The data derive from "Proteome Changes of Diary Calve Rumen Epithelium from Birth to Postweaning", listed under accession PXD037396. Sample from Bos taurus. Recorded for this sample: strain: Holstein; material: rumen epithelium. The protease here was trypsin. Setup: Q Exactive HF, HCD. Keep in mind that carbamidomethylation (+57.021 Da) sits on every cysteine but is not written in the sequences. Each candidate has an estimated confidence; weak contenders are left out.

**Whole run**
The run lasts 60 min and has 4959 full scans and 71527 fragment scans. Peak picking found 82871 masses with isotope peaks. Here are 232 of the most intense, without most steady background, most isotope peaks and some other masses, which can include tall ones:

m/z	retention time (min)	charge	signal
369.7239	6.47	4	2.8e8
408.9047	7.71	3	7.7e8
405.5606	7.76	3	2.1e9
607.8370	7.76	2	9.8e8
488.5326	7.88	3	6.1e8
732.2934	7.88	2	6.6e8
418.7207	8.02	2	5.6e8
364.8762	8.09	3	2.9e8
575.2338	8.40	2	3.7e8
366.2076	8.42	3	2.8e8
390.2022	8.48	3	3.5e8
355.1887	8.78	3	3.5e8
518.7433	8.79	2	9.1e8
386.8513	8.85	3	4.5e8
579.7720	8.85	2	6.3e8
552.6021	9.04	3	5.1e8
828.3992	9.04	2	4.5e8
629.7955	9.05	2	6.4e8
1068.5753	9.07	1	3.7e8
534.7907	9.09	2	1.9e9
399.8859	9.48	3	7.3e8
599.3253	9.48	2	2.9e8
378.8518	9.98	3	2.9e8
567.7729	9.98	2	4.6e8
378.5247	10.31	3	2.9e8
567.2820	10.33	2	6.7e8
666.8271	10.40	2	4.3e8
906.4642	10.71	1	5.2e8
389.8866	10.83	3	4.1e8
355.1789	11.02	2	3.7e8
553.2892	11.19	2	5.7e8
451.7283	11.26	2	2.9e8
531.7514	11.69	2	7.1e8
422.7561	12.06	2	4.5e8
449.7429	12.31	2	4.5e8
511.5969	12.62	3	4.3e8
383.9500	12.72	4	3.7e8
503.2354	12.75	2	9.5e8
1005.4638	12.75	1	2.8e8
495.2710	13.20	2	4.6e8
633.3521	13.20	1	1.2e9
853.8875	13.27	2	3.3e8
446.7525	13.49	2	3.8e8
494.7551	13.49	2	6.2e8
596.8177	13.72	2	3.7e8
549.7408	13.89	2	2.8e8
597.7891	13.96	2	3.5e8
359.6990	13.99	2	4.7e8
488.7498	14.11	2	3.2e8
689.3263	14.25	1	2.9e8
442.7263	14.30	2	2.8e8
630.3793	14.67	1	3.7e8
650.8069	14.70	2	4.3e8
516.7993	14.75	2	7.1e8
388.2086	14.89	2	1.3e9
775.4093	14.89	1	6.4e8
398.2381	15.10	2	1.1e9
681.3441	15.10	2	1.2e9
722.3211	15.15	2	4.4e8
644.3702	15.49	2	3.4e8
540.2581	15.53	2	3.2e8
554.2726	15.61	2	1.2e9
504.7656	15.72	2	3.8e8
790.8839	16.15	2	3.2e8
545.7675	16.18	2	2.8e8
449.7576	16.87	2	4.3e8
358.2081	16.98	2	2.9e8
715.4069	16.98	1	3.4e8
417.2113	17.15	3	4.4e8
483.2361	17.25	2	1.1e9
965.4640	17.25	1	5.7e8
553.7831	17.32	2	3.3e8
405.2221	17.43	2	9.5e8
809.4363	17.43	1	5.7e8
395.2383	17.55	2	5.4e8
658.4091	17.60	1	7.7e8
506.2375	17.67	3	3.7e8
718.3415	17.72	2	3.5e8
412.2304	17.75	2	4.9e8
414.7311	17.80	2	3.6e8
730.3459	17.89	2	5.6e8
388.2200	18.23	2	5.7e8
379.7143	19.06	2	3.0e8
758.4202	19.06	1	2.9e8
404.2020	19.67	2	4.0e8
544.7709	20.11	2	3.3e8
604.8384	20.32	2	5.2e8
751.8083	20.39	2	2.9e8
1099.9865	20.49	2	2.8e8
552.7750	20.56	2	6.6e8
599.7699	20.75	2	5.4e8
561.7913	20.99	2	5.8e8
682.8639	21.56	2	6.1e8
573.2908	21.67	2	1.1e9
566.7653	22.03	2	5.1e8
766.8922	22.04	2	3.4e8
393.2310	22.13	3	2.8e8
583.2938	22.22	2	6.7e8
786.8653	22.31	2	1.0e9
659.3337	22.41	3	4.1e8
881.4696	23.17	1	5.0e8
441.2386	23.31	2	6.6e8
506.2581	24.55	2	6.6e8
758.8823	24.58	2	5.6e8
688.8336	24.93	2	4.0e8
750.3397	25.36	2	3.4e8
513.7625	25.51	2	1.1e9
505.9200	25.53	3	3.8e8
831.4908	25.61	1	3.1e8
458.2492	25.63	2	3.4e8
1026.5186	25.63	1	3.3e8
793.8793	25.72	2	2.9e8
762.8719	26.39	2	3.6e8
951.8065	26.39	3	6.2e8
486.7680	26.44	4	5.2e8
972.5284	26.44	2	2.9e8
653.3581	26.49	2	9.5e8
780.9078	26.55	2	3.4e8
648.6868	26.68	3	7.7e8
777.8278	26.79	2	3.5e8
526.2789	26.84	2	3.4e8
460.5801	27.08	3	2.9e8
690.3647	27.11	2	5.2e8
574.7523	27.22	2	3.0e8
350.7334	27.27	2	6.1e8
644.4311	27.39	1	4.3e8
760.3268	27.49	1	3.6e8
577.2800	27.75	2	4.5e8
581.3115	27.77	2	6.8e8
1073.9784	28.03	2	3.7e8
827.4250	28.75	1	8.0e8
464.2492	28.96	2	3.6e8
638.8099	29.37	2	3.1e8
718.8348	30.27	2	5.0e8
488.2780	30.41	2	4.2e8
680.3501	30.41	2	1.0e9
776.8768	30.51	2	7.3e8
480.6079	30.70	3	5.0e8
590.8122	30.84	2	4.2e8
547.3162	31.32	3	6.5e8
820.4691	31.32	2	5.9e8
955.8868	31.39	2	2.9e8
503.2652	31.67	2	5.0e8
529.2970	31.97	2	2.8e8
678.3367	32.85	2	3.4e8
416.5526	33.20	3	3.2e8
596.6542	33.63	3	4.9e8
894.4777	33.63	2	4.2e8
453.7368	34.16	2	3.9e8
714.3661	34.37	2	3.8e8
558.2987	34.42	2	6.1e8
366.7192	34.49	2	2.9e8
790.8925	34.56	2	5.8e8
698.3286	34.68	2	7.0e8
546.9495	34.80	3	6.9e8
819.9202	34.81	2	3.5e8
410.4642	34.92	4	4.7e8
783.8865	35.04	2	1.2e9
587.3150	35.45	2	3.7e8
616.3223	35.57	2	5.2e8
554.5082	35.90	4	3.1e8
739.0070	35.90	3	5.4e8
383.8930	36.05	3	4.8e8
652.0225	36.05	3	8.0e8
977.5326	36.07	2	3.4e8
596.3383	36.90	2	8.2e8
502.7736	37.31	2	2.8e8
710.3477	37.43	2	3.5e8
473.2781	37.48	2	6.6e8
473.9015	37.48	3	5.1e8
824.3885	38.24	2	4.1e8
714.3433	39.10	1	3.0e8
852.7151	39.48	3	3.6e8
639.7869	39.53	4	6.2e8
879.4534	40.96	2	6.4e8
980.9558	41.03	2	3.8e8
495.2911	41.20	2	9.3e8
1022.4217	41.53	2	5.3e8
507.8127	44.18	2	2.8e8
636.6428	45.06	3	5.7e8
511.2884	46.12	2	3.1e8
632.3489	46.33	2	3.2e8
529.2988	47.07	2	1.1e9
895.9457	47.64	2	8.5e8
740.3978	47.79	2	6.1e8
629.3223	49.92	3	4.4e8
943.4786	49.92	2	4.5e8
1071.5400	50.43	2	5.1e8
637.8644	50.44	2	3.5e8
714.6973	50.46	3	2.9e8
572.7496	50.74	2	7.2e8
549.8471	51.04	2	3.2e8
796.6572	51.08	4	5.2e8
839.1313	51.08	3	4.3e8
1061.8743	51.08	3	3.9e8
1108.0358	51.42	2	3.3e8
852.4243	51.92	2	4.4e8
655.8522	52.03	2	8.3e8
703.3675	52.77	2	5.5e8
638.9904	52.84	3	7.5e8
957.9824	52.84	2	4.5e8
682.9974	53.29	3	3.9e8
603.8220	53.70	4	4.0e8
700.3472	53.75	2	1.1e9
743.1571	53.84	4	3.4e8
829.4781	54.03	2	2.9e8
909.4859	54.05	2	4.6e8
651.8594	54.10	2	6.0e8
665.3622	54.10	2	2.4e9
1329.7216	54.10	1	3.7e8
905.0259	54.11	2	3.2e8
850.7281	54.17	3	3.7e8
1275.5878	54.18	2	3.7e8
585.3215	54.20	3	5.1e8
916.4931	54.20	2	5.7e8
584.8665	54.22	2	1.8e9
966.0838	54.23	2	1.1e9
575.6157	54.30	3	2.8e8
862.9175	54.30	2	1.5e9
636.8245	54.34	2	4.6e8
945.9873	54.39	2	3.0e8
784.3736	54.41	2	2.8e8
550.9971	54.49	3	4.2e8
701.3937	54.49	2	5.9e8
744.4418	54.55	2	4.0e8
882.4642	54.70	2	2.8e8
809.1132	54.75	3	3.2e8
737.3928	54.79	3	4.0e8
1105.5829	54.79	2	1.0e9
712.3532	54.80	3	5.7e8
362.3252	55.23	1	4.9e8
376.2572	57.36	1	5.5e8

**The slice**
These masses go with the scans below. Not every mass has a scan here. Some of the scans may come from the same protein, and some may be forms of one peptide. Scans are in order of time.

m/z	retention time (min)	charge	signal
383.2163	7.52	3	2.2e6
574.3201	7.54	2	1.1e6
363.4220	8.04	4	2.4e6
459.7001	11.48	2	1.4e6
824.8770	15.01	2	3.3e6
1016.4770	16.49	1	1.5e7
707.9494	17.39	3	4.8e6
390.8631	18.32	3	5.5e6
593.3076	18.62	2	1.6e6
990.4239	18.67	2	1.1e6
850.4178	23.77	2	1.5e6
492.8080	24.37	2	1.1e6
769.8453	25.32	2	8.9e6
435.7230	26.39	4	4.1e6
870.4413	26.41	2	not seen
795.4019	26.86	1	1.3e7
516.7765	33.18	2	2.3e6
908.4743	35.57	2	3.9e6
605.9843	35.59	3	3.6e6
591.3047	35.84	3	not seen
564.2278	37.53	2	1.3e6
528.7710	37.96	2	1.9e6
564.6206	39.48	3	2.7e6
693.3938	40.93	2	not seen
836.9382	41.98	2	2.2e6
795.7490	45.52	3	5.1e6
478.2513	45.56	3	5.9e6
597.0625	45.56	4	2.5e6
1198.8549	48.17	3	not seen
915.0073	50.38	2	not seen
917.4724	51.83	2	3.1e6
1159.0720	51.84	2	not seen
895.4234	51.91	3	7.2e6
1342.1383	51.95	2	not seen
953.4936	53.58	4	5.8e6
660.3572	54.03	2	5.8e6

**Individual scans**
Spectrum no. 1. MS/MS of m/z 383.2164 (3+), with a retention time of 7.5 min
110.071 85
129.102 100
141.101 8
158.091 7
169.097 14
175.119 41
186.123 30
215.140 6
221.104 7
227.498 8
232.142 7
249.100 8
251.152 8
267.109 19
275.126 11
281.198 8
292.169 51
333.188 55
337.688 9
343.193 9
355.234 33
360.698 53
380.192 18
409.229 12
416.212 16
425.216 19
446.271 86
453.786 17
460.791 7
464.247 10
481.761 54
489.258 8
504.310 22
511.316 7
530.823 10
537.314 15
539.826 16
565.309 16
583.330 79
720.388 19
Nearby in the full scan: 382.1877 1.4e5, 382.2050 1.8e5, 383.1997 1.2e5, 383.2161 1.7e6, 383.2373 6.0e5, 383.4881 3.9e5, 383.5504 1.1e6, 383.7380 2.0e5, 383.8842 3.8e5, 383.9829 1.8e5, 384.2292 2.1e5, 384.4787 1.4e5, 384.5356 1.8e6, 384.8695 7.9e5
Interpreted peaks:
- y1, 175.119
- y2, 232.142
- y3, 333.188
- y4, 446.271
- y5, 583.330
- y5++, 292.169
- y6, 720.388
- y6++, 360.698
- y7++, 425.216
- y8++, 481.761
- b2, 186.123
- b5, 565.309
- y1-NH3, 158.091
- y7-H2O++, 416.212
- b2-NH3, 169.097
- b3-H2O, 281.198
- b3-H2O++, 141.101
- a5, 537.314
- int(LT), 215.140
- int(EH-H2O), 249.100
- int(HL), 251.152
- int(EH), 267.109
- int(HH), 275.126
- int(LEH), 380.192
- int(HHLT), 489.258
- immonium H, 110.071
Leading candidate: GKLEHHLTGR
Est. probability: 0.99
Source protein: Elongation factor-like GTPase 1 (EFL1, A0AAA9TE99)

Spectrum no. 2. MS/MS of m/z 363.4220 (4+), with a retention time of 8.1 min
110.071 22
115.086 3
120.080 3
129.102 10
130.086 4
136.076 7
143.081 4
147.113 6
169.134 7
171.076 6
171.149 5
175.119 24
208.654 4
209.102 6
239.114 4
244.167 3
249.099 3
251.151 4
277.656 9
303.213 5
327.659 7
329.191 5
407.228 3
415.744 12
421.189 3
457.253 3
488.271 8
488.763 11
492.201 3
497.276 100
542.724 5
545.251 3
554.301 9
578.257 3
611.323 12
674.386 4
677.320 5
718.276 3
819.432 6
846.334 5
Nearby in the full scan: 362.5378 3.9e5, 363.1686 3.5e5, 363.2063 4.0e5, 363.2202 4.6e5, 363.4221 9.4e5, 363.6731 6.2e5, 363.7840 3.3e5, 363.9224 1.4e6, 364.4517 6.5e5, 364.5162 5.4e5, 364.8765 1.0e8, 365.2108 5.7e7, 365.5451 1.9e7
Interpreted peaks:
- y1, 175.119
- y3, 421.189
- y5, 718.276
- y6, 846.334
- y7++, 492.201
- y8++, 542.724
- immonium H, 110.071
Leading candidate: APVVTHQCHMDR
Est. probability: 0.99
Source protein: TRPM8 channel-associated factor 2 (TCAF2, A6QLU7)

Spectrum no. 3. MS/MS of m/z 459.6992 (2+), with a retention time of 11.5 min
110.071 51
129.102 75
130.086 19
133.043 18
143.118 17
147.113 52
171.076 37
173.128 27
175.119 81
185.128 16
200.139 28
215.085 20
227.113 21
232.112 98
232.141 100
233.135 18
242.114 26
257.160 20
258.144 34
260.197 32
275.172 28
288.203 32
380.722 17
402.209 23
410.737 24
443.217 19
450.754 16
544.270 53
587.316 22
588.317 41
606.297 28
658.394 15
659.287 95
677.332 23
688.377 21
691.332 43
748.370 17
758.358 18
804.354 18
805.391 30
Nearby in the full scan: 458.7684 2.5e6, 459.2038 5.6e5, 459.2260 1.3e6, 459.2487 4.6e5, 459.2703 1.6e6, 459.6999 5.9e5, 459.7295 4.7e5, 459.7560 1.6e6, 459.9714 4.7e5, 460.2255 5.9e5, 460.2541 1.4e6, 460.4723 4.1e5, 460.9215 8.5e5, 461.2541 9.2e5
Interpreted peaks:
- y1, 175.119
- y3, 443.217
- y4, 544.270
- y5, 659.287
- y6, 758.358
- a1, 133.043
- a2, 232.112
- immonium H, 110.071
Leading candidate: CVDTHMR
Est. probability: 0.98
Source protein: Fibrillin-1 (FBN1, P98133)

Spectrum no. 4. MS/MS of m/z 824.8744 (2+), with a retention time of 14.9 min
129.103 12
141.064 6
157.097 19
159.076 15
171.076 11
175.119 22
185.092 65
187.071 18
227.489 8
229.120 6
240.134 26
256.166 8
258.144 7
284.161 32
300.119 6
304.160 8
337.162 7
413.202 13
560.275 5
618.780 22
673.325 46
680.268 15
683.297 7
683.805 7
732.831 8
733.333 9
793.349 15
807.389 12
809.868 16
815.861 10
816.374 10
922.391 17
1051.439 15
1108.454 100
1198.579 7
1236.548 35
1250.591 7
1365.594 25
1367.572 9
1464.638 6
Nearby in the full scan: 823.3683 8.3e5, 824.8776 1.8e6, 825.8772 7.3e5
Interpreted peaks:
- y1, 175.119
- y2, 304.160
- y5, 680.268
- y6, 793.349
- y7, 922.391
- y8, 1051.439
- y9, 1108.454
- y10, 1236.548
- y10++, 618.780
- y11, 1365.594
- y11++, 683.297
- y12++, 732.831
- b2, 185.092
- b3, 284.161
- b4, 413.202
- a2, 157.097
- a3, 256.166
- precursor-H2O++, 815.861
- int(GE-CO), 159.076
- int(GE), 187.071
- int(EK-H2O), 240.134
- int(EK), 258.144
- y11++ isotope, 683.805
- y12++ isotope, 733.333
Leading candidate: (+26.02)-SAVEKGEELSCEER
Est. probability: 0.85
Source protein: 14-3-3 protein sigma (SFN, Q0VC36)

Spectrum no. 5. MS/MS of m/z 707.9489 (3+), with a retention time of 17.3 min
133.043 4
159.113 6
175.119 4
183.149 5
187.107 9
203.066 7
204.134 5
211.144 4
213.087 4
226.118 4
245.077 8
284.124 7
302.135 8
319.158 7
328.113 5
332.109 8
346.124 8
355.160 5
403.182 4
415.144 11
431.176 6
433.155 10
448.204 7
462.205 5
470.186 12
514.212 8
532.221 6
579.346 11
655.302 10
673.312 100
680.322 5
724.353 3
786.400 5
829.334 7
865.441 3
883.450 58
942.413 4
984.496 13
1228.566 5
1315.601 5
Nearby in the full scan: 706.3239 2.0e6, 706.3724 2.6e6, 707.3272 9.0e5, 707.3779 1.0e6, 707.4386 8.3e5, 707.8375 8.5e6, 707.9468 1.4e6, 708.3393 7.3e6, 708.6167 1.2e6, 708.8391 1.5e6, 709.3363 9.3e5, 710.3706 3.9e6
Interpreted peaks:
- y1, 175.119
- y7, 829.334
- y8, 942.413
- y3-NH3, 433.155
- immonium C(cam), 133.043
Leading candidate: TGCTDINECEIGAHNCDR
Est. probability: 0.60
Source protein: Fibrillin-1 (FBN1, P98133), if the peptide is right

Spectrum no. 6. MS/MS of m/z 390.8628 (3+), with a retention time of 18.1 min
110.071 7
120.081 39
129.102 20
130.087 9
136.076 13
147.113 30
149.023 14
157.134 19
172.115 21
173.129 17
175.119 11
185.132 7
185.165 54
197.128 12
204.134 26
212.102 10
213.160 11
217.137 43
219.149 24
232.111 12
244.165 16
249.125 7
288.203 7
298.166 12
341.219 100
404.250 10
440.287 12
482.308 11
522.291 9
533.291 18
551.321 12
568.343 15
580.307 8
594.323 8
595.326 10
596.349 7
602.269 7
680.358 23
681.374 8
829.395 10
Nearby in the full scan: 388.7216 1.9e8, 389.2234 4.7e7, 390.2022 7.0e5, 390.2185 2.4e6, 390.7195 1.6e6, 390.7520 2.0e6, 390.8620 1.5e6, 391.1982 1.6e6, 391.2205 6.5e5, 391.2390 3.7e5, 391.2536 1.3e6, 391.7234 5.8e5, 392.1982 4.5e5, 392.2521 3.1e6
Interpreted peaks:
- y1, 147.113
- y2, 204.134
- y5, 602.269
- y7, 829.395
- y1-H2O, 129.102
- y1-NH3, 130.087
- a2, 217.137
- immonium H, 110.071
Leading candidate: MIPNLCTHGK
Est. probability: 0.90
Source protein: Fibrillin-1 (FBN1, P98133)

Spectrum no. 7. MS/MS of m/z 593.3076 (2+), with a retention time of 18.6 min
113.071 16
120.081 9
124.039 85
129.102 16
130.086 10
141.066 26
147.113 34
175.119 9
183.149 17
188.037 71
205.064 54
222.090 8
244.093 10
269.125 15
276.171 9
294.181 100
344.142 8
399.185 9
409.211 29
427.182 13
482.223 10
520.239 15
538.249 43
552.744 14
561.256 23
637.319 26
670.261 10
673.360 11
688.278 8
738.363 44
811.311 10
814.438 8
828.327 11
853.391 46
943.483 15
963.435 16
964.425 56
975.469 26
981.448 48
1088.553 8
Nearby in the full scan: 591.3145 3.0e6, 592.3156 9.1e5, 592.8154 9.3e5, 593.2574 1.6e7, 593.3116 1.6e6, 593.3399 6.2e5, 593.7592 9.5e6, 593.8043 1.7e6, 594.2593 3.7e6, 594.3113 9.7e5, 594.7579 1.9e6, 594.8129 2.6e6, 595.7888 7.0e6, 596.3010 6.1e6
Interpreted peaks:
- y1, 175.119
- y8, 975.469
- y9, 1088.553
- b3-H2O, 294.181
- a2, 183.149
Leading candidate: PLTQEEIAER
Est. probability: 0.55
Lower-ranked matches: ELENNTQIPK (0.25)
Source protein: Elongation factor-like GTPase 1 (EFL1, A0AAA9TE99), if the peptide is right

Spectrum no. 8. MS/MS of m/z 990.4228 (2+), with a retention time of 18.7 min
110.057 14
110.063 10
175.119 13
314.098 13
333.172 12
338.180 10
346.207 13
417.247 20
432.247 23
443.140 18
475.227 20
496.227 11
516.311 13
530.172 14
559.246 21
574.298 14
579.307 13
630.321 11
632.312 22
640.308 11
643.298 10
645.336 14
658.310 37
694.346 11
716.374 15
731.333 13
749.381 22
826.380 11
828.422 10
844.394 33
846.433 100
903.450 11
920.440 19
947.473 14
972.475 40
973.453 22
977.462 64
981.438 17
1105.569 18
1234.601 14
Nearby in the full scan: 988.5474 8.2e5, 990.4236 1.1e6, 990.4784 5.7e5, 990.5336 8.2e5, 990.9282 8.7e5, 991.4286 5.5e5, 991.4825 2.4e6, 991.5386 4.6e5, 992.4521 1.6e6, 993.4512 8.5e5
Interpreted peaks:
- y1, 175.119
- y2, 338.180
- y5, 694.346
- y7, 920.440
- y8, 977.462
- y9, 1105.569
- y10, 1234.601
- b3, 314.098
- b4, 443.140
- b5, 530.172
Leading candidate: SN(-17.03)EESSEEKGPEVQEYR
Est. probability: 0.70
Source protein: 14-3-3 protein sigma (SFN, Q0VC36), if the peptide is right

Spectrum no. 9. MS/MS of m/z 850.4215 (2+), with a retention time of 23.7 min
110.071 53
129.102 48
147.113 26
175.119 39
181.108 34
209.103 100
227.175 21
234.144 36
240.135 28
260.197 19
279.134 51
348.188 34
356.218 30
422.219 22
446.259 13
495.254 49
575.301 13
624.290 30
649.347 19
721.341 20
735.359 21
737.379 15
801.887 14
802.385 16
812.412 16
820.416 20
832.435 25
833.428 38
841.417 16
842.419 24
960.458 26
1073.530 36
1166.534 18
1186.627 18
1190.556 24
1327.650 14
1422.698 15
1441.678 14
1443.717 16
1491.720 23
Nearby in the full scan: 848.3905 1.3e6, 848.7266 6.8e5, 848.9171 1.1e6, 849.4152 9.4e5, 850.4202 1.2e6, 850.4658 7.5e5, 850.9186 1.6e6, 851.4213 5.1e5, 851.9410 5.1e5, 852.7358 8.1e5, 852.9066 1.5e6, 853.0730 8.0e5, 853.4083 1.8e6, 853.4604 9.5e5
Interpreted peaks:
- y1, 147.113
- y2, 234.144
- y12, 1441.678
- y12++, 721.341
- y1-H2O, 129.102
- b2-H2O, 240.135
- precursor-NH3++, 841.417
Leading candidate: EKDIEMFLESSRSK picked at isotope +1
Est. probability: 0.30
Source protein: Striatin-interacting protein 1 (STRIP1, Q0P5J8), if the peptide is right

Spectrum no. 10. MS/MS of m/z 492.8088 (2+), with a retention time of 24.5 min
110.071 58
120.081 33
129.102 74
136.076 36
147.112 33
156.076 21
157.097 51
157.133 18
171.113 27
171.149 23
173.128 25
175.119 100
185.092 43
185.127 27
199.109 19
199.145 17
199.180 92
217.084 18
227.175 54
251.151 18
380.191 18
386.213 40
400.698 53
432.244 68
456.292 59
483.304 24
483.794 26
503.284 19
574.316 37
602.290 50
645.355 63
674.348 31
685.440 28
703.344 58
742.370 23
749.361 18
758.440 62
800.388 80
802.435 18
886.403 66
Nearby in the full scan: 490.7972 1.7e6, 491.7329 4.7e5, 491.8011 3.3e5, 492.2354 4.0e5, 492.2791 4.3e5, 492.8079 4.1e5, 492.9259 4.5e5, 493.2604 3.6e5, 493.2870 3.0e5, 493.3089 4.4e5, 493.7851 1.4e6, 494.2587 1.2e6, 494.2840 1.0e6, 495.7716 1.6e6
Interpreted peaks:
- y1, 147.112
- y4, 432.244
- y5, 503.284
- y6, 574.316
- y7, 645.355
- y8, 758.440
- b2, 227.175
- y1-H2O, 129.102
- a2, 199.180
Leading candidate: ILLAAAPTSK
Est. probability: 0.99
Source protein: Striatin-interacting protein 1 (STRIP1, Q0P5J8)

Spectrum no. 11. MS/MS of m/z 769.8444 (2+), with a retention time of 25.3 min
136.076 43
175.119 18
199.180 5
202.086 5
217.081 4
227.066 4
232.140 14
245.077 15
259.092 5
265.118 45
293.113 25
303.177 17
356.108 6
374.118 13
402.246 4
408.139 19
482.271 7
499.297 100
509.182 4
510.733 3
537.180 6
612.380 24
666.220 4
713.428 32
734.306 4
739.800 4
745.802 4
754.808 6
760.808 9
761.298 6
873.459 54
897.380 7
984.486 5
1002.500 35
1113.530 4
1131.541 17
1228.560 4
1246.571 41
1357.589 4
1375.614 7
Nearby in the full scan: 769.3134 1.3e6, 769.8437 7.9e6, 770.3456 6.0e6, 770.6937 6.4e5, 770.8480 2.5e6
Interpreted peaks:
- y1, 175.119
- y2, 232.140
- y3, 303.177
- y4, 402.246
- y5, 499.297
- y6, 612.380
- y7, 713.428
- y8, 873.459
- y9, 1002.500
- y10, 1131.541
- y11, 1246.571
- y12, 1375.614
- b2, 293.113
- b3, 408.139
- b4, 537.180
- b5, 666.220
- y5-NH3, 482.271
- y9-H2O, 984.486
- y10-H2O, 1113.530
- y11-H2O, 1228.560
- y12-H2O, 1357.589
- a2, 265.118
- int(ED-CO), 217.081
- int(ED-H2O), 227.066
- int(ED), 245.077
- int(EE), 259.092
- int(EDE-H2O), 356.108
- int(EDE), 374.118
- immonium Y, 136.076
Leading candidate: YEDEECTLPVAGR
Est. probability: 0.99
Source protein: Fibrillin-1 (FBN1, P98133)

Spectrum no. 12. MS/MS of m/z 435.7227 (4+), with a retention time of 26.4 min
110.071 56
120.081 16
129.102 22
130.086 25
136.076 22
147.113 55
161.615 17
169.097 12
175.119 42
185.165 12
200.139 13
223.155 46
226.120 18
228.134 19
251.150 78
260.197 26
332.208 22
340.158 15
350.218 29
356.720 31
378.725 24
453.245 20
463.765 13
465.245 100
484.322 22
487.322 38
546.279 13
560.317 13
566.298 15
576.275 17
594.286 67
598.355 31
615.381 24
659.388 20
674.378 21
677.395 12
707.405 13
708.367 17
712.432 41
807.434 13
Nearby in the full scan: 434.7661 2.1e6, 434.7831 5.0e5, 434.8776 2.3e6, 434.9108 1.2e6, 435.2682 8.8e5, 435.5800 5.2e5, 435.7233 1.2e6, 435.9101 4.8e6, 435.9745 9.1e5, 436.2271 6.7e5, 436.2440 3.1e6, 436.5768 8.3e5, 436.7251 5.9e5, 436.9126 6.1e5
Interpreted peaks:
- y1, 147.113
- y5, 674.378
- b2, 228.134
- y1-H2O, 129.102
- y1-NH3, 130.086
- a2, 200.139
- immonium H, 110.071
Leading candidate: VQEEAHCLVEELRK
Est. probability: 0.60
Source protein: unspecific monooxygenase (CYP2C90, A0AAA9TR99), if the peptide is right

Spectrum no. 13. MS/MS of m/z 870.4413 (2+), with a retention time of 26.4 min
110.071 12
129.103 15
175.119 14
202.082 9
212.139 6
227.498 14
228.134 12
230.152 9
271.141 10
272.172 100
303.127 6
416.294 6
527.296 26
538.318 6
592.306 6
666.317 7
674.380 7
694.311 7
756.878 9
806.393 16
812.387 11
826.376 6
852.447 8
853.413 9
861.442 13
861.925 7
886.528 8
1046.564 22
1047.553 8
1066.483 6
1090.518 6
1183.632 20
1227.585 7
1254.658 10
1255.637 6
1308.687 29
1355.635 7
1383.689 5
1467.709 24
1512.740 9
Interpreted peaks:
- y3, 416.294
- y5, 674.380
- y7, 886.528
- y8, 1046.564
- y9, 1183.632
- y9++, 592.306
- y10, 1254.658
- y11, 1383.689
- y12, 1512.740
- y12++, 756.878
- b2, 228.134
- b6, 694.311
- b9, 1066.483
- y1-H2O, 129.103
- y13-NH3++, 812.387
- a6, 666.317
- precursor-H2O++, 861.442
- precursor-NH3++, 861.925
- immonium H, 110.071
Leading candidate: VQEEAHCLVEELRK
Est. probability: 0.99
Source protein: unspecific monooxygenase (CYP2C90, A0AAA9TR99)

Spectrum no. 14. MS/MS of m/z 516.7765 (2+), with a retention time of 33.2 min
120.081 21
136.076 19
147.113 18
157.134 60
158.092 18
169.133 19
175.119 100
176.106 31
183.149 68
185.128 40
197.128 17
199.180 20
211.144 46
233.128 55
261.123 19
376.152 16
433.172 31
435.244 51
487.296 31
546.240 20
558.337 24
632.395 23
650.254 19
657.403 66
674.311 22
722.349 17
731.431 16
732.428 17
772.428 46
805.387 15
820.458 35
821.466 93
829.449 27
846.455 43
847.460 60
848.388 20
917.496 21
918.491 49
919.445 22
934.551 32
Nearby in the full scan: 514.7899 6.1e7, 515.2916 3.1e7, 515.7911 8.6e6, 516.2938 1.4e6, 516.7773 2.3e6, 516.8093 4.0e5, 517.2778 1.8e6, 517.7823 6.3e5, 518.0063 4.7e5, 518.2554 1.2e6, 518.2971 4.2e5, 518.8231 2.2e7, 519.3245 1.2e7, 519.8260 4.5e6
Interpreted peaks:
- y1, 175.119
- y5, 558.337
- y6, 657.403
- y7, 820.458
- b3, 376.152
- b6, 674.311
- y1-NH3, 158.092
- immonium Y, 136.076
Leading candidate: (+26.02)-DAYVQALAR
Est. probability: 0.80
Source protein: Brefeldin A-inhibited guanine nucleotide-exchange protein 1 (ARFGEF1, O46382), if the peptide is right

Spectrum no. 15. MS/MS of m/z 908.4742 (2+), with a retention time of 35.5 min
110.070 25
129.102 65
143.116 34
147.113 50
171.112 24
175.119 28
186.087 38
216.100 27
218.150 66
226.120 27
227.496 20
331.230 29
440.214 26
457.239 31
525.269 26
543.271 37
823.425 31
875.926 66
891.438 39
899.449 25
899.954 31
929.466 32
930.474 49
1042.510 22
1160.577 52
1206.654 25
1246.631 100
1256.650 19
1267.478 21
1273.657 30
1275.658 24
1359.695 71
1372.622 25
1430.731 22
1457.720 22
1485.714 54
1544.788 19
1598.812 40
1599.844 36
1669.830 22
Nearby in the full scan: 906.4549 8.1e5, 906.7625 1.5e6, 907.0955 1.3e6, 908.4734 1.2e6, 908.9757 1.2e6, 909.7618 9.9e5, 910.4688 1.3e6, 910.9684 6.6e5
Interpreted peaks:
- y1, 147.113
- y2, 218.150
- y3, 331.230
- y11, 1246.631
- y12, 1359.695
- y13, 1430.731
- y14, 1544.788
- y15++, 823.425
- b2, 171.112
- b5, 457.239
- b13, 1372.622
- b14, 1485.714
- b15, 1598.812
- b16, 1669.830
- y1-H2O, 129.102
- b5-NH3, 440.214
- a2, 143.116
- a14, 1457.720
- precursor-NH3++, 899.954
- int(NA), 186.087
Leading candidate: GITNALSEEDRDALLAK
Est. probability: 0.99
Source protein: Bifunctional glutamate/proline--tRNA ligase (EPRS1, A0AAA9TMZ2)

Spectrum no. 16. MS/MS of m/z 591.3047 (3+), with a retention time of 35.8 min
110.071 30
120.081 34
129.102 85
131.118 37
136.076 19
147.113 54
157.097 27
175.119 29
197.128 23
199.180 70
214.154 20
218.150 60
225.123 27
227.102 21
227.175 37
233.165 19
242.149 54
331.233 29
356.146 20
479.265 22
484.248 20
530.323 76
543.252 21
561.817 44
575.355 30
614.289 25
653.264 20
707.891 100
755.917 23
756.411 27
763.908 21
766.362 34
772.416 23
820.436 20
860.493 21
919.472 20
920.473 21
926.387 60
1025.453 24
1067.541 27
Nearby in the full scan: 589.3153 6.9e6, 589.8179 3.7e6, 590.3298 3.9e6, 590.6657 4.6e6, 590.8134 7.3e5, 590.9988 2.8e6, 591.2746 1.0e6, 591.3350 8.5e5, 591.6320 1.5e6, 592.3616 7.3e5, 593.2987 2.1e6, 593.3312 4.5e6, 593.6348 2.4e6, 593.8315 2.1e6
Interpreted peaks:
- y1, 147.113
- y2, 218.150
- y3, 331.233
- y9++, 479.265
- b4, 543.252
- b5, 614.289
- y1-H2O, 129.102
- immonium H, 110.071
- immonium Y, 136.076
Leading candidate: HYEIANSPEEAISLAK
Est. probability: 0.75
Source protein: 14-3-3 protein sigma (SFN, Q0VC36), if the peptide is right

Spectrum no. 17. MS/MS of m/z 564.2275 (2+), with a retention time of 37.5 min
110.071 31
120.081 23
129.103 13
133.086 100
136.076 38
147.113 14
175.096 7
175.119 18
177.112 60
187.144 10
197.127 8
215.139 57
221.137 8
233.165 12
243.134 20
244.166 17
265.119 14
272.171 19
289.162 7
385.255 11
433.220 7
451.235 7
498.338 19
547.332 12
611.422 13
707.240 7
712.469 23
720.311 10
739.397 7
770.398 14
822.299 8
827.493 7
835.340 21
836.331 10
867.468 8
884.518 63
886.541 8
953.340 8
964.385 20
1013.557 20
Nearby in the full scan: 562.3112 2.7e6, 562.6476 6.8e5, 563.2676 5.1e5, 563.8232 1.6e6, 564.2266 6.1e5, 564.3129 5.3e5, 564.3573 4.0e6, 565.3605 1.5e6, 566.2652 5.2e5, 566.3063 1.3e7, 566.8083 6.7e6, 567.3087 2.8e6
Interpreted peaks:
- y1, 147.113
- y7, 835.340
- y8, 964.385
- y1-H2O, 129.103
- a2, 265.119
- immonium F, 120.081
- immonium Y, 136.076
Leading candidate: YEDMAAFMK + a sodium ion in place of a proton (+21.982 Da) (site open)
Est. probability: 0.40
Source protein: 14-3-3 protein sigma (SFN, Q0VC36), if the peptide is right

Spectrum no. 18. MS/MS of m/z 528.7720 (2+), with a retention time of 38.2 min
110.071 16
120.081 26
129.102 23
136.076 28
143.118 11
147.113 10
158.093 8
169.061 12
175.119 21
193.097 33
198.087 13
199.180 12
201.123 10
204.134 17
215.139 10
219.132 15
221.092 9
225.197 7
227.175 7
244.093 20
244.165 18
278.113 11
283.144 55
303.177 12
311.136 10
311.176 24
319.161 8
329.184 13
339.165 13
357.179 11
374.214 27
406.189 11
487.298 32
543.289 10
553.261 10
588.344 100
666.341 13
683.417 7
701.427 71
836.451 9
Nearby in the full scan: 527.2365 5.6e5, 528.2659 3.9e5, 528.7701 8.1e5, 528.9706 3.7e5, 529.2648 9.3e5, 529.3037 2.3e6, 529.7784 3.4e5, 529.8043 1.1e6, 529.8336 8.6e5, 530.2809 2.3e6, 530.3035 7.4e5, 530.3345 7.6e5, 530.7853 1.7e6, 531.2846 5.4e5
Interpreted peaks:
- y1, 147.113
- y2, 204.134
- y3, 319.161
- y4, 406.189
- y5, 553.261
- y6, 666.341
- y8, 836.451
- b2, 221.092
- b3, 278.113
- y1-H2O, 129.102
- a2, 193.097
- immonium F, 120.081
- immonium Y, 136.076
Leading candidate: GYGIIFSN(+0.98)GK
Est. probability: 0.99
Source protein: unspecific monooxygenase (CYP2C90, A0AAA9TR99)

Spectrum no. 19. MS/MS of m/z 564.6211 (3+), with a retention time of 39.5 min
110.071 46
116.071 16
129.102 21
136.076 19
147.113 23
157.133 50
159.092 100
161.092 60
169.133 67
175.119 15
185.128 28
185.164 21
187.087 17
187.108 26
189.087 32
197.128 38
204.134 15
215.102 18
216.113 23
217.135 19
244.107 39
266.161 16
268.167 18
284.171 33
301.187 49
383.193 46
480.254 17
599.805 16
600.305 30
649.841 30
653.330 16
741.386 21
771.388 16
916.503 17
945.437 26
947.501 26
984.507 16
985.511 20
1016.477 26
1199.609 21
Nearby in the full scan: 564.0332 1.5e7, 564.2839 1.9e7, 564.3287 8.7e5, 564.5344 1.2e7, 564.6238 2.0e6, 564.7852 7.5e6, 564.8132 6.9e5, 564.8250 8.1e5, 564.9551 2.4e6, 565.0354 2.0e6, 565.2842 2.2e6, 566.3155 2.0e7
Interpreted peaks:
- y1, 147.113
- y2, 204.134
- y3, 301.187
- b5, 480.254
- y1-H2O, 129.102
- y2-NH3, 187.108
- immonium H, 110.071
- immonium Y, 136.076
Leading candidate: HAISAQSPFAFYAPGK
Est. probability: 0.90
Source protein: 17-beta hydroxysteroid dehydrogenase 2 (HSD17B2, Q0PHW6)

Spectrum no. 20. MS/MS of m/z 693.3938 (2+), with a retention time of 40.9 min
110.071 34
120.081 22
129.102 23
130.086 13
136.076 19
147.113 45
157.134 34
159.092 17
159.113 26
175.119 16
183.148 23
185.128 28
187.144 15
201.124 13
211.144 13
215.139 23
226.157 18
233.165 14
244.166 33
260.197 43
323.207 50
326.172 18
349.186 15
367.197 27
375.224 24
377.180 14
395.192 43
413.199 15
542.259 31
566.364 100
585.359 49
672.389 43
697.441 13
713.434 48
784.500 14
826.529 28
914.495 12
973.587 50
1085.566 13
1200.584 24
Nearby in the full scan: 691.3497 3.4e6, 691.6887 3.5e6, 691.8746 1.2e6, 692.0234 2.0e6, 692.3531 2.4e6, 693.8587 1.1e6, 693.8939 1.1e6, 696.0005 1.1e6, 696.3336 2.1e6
Interpreted peaks:
- y1, 147.113
- y2, 244.166
- y5, 566.364
- y6, 713.434
- y8, 973.587
- b4, 413.199
- y1-H2O, 129.102
- y1-NH3, 130.086
- y2-H2O, 226.157
- b4-H2O, 395.192
- b5-H2O, 542.259
- int(PPK), 323.207
- immonium F, 120.081
Leading candidate: EPSVFIFPPKPK
Est. probability: 0.98
Source protein: Ig-like domain-containing protein (A0AAA9T0J6)

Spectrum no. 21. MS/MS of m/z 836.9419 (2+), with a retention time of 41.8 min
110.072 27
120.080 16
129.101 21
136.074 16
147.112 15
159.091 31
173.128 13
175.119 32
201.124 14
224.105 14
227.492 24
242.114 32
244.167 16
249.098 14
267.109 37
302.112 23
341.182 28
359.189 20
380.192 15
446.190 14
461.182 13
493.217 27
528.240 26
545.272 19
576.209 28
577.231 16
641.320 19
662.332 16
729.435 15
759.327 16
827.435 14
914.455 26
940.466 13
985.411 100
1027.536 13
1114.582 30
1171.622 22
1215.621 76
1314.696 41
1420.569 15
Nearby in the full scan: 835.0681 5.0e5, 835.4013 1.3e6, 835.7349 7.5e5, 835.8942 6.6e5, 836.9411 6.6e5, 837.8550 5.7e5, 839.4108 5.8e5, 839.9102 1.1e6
Interpreted peaks:
- y1, 147.112
- y4, 528.240
- y5, 641.320
- y7, 827.435
- y8, 914.455
- y9, 1027.536
- y10, 1114.582
- y11, 1215.621
- y12, 1314.696
- b4, 359.189
- y1-H2O, 129.101
- b3-H2O, 242.114
- b4-H2O, 341.182
- immonium H, 110.072
Leading candidate: GTTVVTSLSSVLHDEK
Est. probability: 0.99
Source protein: unspecific monooxygenase (CYP2C90, A0AAA9TR99)

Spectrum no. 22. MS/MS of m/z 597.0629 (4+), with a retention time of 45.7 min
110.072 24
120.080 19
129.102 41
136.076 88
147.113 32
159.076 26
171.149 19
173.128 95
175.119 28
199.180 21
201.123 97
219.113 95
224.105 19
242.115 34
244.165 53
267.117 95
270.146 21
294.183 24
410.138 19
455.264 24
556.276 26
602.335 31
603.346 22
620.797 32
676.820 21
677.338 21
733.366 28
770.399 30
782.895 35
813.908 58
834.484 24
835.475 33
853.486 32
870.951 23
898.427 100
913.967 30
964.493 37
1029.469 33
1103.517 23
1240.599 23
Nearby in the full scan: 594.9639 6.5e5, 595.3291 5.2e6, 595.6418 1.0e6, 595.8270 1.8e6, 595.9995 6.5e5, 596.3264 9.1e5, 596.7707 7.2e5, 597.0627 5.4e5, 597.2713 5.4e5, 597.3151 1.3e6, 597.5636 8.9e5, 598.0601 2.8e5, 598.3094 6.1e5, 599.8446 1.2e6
Interpreted peaks:
- y1, 147.113
- y2, 244.165
- y4, 455.264
- y5, 602.335
- y10, 1240.599
- y10++, 620.797
- y11++, 677.338
- y13++, 770.399
- y14++, 813.908
- y16++, 913.967
- y17++, 964.493
- b2, 159.076
- y1-H2O, 129.102
- b3-H2O, 242.115
- immonium H, 110.072
- immonium F, 120.080
Leading candidate: GTTVVTSLSSVLHDEKEFPNPK
Est. probability: 0.99
Source protein: unspecific monooxygenase (CYP2C90, A0AAA9TR99)

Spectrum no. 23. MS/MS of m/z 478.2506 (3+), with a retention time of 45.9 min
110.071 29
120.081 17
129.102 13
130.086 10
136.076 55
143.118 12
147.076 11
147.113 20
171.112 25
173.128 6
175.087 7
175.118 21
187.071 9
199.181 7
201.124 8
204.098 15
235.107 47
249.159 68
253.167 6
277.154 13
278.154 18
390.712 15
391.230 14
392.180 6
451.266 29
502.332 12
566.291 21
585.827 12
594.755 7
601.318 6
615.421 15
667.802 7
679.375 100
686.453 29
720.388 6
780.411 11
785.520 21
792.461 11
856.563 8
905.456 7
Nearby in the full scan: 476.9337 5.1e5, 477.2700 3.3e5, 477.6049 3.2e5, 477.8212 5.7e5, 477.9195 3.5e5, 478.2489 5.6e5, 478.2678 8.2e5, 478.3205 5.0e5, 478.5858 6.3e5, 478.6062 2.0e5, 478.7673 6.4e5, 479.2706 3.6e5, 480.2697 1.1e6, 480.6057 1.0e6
Interpreted peaks:
- y1, 147.113
- y2, 278.154
- y9++, 585.827
- b7, 905.456
- y1-H2O, 129.102
- y1-NH3, 130.086
- a2, 235.107
- immonium H, 110.071
- immonium F, 120.081
Leading candidate: DFLRPFEHIMK
Est. probability: 0.99
Source protein: Brefeldin A-inhibited guanine nucleotide-exchange protein 1 (ARFGEF1, O46382)

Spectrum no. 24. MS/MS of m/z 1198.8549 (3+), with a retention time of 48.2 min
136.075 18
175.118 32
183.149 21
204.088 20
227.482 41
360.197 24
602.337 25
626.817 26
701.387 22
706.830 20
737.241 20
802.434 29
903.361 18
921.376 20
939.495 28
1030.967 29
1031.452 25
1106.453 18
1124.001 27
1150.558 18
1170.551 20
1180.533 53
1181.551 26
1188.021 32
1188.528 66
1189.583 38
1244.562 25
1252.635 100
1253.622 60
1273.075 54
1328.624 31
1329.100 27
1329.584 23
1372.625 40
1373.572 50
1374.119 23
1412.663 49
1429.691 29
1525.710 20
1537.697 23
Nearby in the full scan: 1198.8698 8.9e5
Interpreted peaks:
- y1, 175.118
- y3, 360.197
- y5, 602.337
- y6, 701.387
- y7, 802.434
- y8, 939.495
- y11, 1252.635
- y11++, 626.817
- y12, 1412.663
- y12++, 706.830
- y18++, 1030.967
- y19++, 1124.001
- y21++, 1188.021
- y22++, 1244.562
- y23++, 1273.075
- y25++, 1372.625
- b7, 737.241
- b9, 921.376
- b11, 1106.453
- b9-H2O, 903.361
- b14-H2O, 1329.584
- y21++ isotope, 1188.528
Leading candidate: SGTDCSELAQGLGAWSCSSNLCPSEHTVEINAR picked at isotope +1
Est. probability: 0.90
Lower-ranked matches: SGTDCSELAQ(+0.98)GLGAWSCSSNLCPSEHTVEINAR (0.10)
Source protein: TRPM8 channel-associated factor 2 (TCAF2, A6QLU7)

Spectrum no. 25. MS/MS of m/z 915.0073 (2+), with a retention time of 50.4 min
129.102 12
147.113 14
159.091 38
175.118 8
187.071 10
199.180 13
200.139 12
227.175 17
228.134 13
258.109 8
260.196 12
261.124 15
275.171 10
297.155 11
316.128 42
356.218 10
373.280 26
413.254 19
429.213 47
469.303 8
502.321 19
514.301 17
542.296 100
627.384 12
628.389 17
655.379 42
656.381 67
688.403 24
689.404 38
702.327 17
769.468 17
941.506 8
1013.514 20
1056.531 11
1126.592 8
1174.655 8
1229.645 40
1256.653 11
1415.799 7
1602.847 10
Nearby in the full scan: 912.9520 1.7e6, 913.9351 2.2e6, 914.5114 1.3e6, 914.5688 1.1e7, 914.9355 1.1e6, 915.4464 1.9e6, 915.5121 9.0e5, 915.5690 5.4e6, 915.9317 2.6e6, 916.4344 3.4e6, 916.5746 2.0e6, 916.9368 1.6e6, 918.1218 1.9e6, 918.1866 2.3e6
Interpreted peaks:
- y1, 147.113
- y2, 260.196
- y12, 1415.799
- b2, 228.134
- b6, 655.379
- y1-H2O, 129.102
- b3-H2O, 297.155
- a2, 200.139
- a6, 627.384
Leading candidate: NLSVLQLN(+0.98)ITNTQEIK
Est. probability: 0.15
Lower-ranked matches: NLSVLQLNITN(+0.98)TQEIK (0.10)
Source protein: 17-beta hydroxysteroid dehydrogenase 2 (HSD17B2, Q0PHW6), if the peptide is right

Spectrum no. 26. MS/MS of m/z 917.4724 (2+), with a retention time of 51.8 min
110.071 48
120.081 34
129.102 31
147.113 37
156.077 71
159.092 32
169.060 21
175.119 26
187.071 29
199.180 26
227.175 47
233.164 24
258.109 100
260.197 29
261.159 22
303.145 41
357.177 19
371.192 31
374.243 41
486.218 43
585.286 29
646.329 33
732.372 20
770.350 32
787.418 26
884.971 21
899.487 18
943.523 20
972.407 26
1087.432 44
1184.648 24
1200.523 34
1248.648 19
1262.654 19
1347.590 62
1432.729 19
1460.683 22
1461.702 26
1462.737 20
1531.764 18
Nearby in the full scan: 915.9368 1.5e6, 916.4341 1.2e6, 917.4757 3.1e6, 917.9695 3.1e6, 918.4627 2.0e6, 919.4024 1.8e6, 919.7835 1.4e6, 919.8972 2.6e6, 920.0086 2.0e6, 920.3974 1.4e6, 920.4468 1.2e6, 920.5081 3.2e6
Interpreted peaks:
- y1, 156.077
- y2, 303.145
- b13, 1432.729
- b14, 1531.764
- immonium H, 110.071
- immonium F, 120.081
Leading candidate: KLADQCTGLQGFLVFH
Est. probability: 0.60
Source protein: Tubulin alpha-1B chain (P81947) (or a close relative), if the peptide is right

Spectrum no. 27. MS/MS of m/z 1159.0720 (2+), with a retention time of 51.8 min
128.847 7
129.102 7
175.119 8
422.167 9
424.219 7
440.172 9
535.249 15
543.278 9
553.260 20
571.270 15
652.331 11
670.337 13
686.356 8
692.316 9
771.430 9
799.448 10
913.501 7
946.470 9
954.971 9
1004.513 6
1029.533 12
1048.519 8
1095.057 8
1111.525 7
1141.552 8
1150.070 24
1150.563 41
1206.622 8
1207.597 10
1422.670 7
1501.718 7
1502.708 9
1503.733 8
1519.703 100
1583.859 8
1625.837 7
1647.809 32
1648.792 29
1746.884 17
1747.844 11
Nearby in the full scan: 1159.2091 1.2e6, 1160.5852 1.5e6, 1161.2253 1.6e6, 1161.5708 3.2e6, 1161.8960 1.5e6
Interpreted peaks:
- y11, 1206.622
- b9, 1111.525
- y1-H2O, 129.102
- precursor-H2O++, 1150.070
- precursor-NH3++, 1150.563
Leading candidate: KLGVENCYFPMFVSQGALEK
Est. probability: 0.60
Source protein: Bifunctional glutamate/proline--tRNA ligase (EPRS1, A0AAA9TMZ2), if the peptide is right

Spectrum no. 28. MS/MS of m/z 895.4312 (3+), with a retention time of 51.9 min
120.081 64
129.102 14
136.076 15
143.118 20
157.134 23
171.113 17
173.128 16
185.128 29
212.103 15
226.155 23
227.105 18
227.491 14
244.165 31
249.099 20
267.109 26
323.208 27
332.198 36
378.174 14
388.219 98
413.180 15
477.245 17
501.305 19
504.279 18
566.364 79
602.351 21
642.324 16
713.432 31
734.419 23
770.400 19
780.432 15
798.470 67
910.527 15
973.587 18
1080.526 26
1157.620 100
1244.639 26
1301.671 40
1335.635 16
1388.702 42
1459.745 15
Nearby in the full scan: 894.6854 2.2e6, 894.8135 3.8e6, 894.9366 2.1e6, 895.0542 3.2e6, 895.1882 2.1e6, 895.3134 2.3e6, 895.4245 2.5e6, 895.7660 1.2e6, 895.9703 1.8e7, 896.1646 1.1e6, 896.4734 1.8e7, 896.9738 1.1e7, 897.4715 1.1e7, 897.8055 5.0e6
Interpreted peaks:
- y4, 504.279
- y6, 780.432
- y9, 1080.526
- a2, 173.128
- immonium Y, 136.076
Leading candidate: TVLDNLSPEVQEDYGQDYILSER picked at isotope +1
Est. probability: 0.55
Source protein: 17-beta hydroxysteroid dehydrogenase 2 (HSD17B2, Q0PHW6), if the peptide is right

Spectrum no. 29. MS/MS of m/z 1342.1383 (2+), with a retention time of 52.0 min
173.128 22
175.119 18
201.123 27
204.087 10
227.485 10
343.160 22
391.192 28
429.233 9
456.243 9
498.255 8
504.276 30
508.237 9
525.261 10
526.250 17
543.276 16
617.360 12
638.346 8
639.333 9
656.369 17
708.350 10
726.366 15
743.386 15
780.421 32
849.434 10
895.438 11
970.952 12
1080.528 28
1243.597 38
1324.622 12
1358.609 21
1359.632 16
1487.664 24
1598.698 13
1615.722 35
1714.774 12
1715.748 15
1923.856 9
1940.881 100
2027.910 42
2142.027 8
Interpreted peaks:
- y1, 175.119
- y3, 391.192
- y4, 504.276
- y5, 617.360
- y6, 780.421
- y7, 895.438
- y9, 1080.528
- y10, 1243.597
- y11, 1358.609
- y12, 1487.664
- y13, 1615.722
- y14, 1714.774
- y16, 1940.881
- y16++, 970.952
- y17, 2027.910
- b2, 201.123
- b4, 429.233
- b5, 543.276
- b6, 656.369
- b7, 743.386
- y13-NH3, 1598.698
- y16-NH3, 1923.856
- b5-H2O, 525.261
- b5-NH3, 526.250
- b6-H2O, 638.346
- b6-NH3, 639.333
- b7-NH3, 726.366
- a2, 173.128
- int(LDN), 343.160
- int(LDNL), 456.243
Leading candidate: TVLDNLSPEVQEDYGQDYILSER
Est. probability: 0.99
Source protein: 17-beta hydroxysteroid dehydrogenase 2 (HSD17B2, Q0PHW6)

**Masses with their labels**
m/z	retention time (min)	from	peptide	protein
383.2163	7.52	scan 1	GKLEHHLTGR	EFL1
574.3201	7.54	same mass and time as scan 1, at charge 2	GKLEHHLTGR	EFL1
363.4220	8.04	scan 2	APVVTHQCHMDR	TCAF2
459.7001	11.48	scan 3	CVDTHMR	FBN1
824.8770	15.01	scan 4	(+26.02)-SAVEKGEELSCEER	SFN
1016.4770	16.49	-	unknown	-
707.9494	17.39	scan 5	TGCTDINECEIGAHNCDR (uncertain)	FBN1, if the peptide is right
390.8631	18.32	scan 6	MIPNLCTHGK	FBN1
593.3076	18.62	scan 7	PLTQEEIAER (uncertain)	EFL1, if the peptide is right
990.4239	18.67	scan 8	SN(-17.03)EESSEEKGPEVQEYR (uncertain)	SFN, if the peptide is right
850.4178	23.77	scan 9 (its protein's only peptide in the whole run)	EKDIEMFLESSRSK picked at isotope +1 (only a guess)	STRIP1, if the peptide is right (rests on one peptide)
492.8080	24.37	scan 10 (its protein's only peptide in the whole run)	ILLAAAPTSK	STRIP1 (rests on one peptide)
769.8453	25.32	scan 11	YEDEECTLPVAGR	FBN1
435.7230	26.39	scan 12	VQEEAHCLVEELRK (uncertain)	CYP2C90, if the peptide is right
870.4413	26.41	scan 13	VQEEAHCLVEELRK	CYP2C90
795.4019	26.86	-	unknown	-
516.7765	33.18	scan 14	(+26.02)-DAYVQALAR (uncertain)	ARFGEF1, if the peptide is right
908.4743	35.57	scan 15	GITNALSEEDRDALLAK	EPRS1
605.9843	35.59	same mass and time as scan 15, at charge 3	GITNALSEEDRDALLAK	EPRS1
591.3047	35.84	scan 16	HYEIANSPEEAISLAK (uncertain)	SFN, if the peptide is right
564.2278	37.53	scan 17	YEDMAAFMK + a sodium ion in place of a proton (+21.982 Da) (site open) (only a guess)	SFN, if the peptide is right
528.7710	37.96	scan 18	GYGIIFSN(+0.98)GK	CYP2C90
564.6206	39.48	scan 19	HAISAQSPFAFYAPGK	HSD17B2
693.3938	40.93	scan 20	EPSVFIFPPKPK	Ig-like domain-containing protein (A0AAA9T0J6)
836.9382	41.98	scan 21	GTTVVTSLSSVLHDEK	CYP2C90
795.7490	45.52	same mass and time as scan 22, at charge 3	GTTVVTSLSSVLHDEKEFPNPK	CYP2C90
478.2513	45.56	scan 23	DFLRPFEHIMK	ARFGEF1
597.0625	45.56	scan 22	GTTVVTSLSSVLHDEKEFPNPK	CYP2C90
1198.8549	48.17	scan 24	SGTDCSELAQGLGAWSCSSNLCPSEHTVEINAR picked at isotope +1	TCAF2
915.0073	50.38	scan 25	NLSVLQLN(+0.98)ITNTQEIK (only a guess)	HSD17B2, if the peptide is right
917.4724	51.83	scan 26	KLADQCTGLQGFLVFH (uncertain)	Tubulin alpha-1B chain (P81947) (or a close relative), if the peptide is right
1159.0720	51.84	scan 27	KLGVENCYFPMFVSQGALEK (uncertain)	EPRS1, if the peptide is right
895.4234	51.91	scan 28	TVLDNLSPEVQEDYGQDYILSER picked at isotope +1 (uncertain)	HSD17B2, if the peptide is right
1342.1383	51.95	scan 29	TVLDNLSPEVQEDYGQDYILSER	HSD17B2
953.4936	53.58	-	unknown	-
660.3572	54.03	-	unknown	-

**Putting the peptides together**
- Scans 2 and 24: 2 peptides of TRPM8 channel-associated factor 2 (TCAF2, A6QLU7). These scans cover residues 504-536 and 589-600 of its 914 residues.
- Scans 3, 6 and 11: 3 peptides of Fibrillin-1 (FBN1, P98133). These scans cover residues 652-658, 962-974 and 1034-1043 of its 2871 residues. Scan 5 may belong here too.
- Scans 13, 18, 21 and 22: 4 peptides of unspecific monooxygenase (CYP2C90, A0AAA9TR99). These scans cover residues 109-118, 145-158 and 397-418 of its 503 residues. Scan 12 may belong here too.
- Scans 19 and 29: 2 peptides of 17-beta hydroxysteroid dehydrogenase 2 (HSD17B2, Q0PHW6). These scans cover residues 283-305 and 328-343 of its 388 residues. Scans 25 and 28 may belong here too.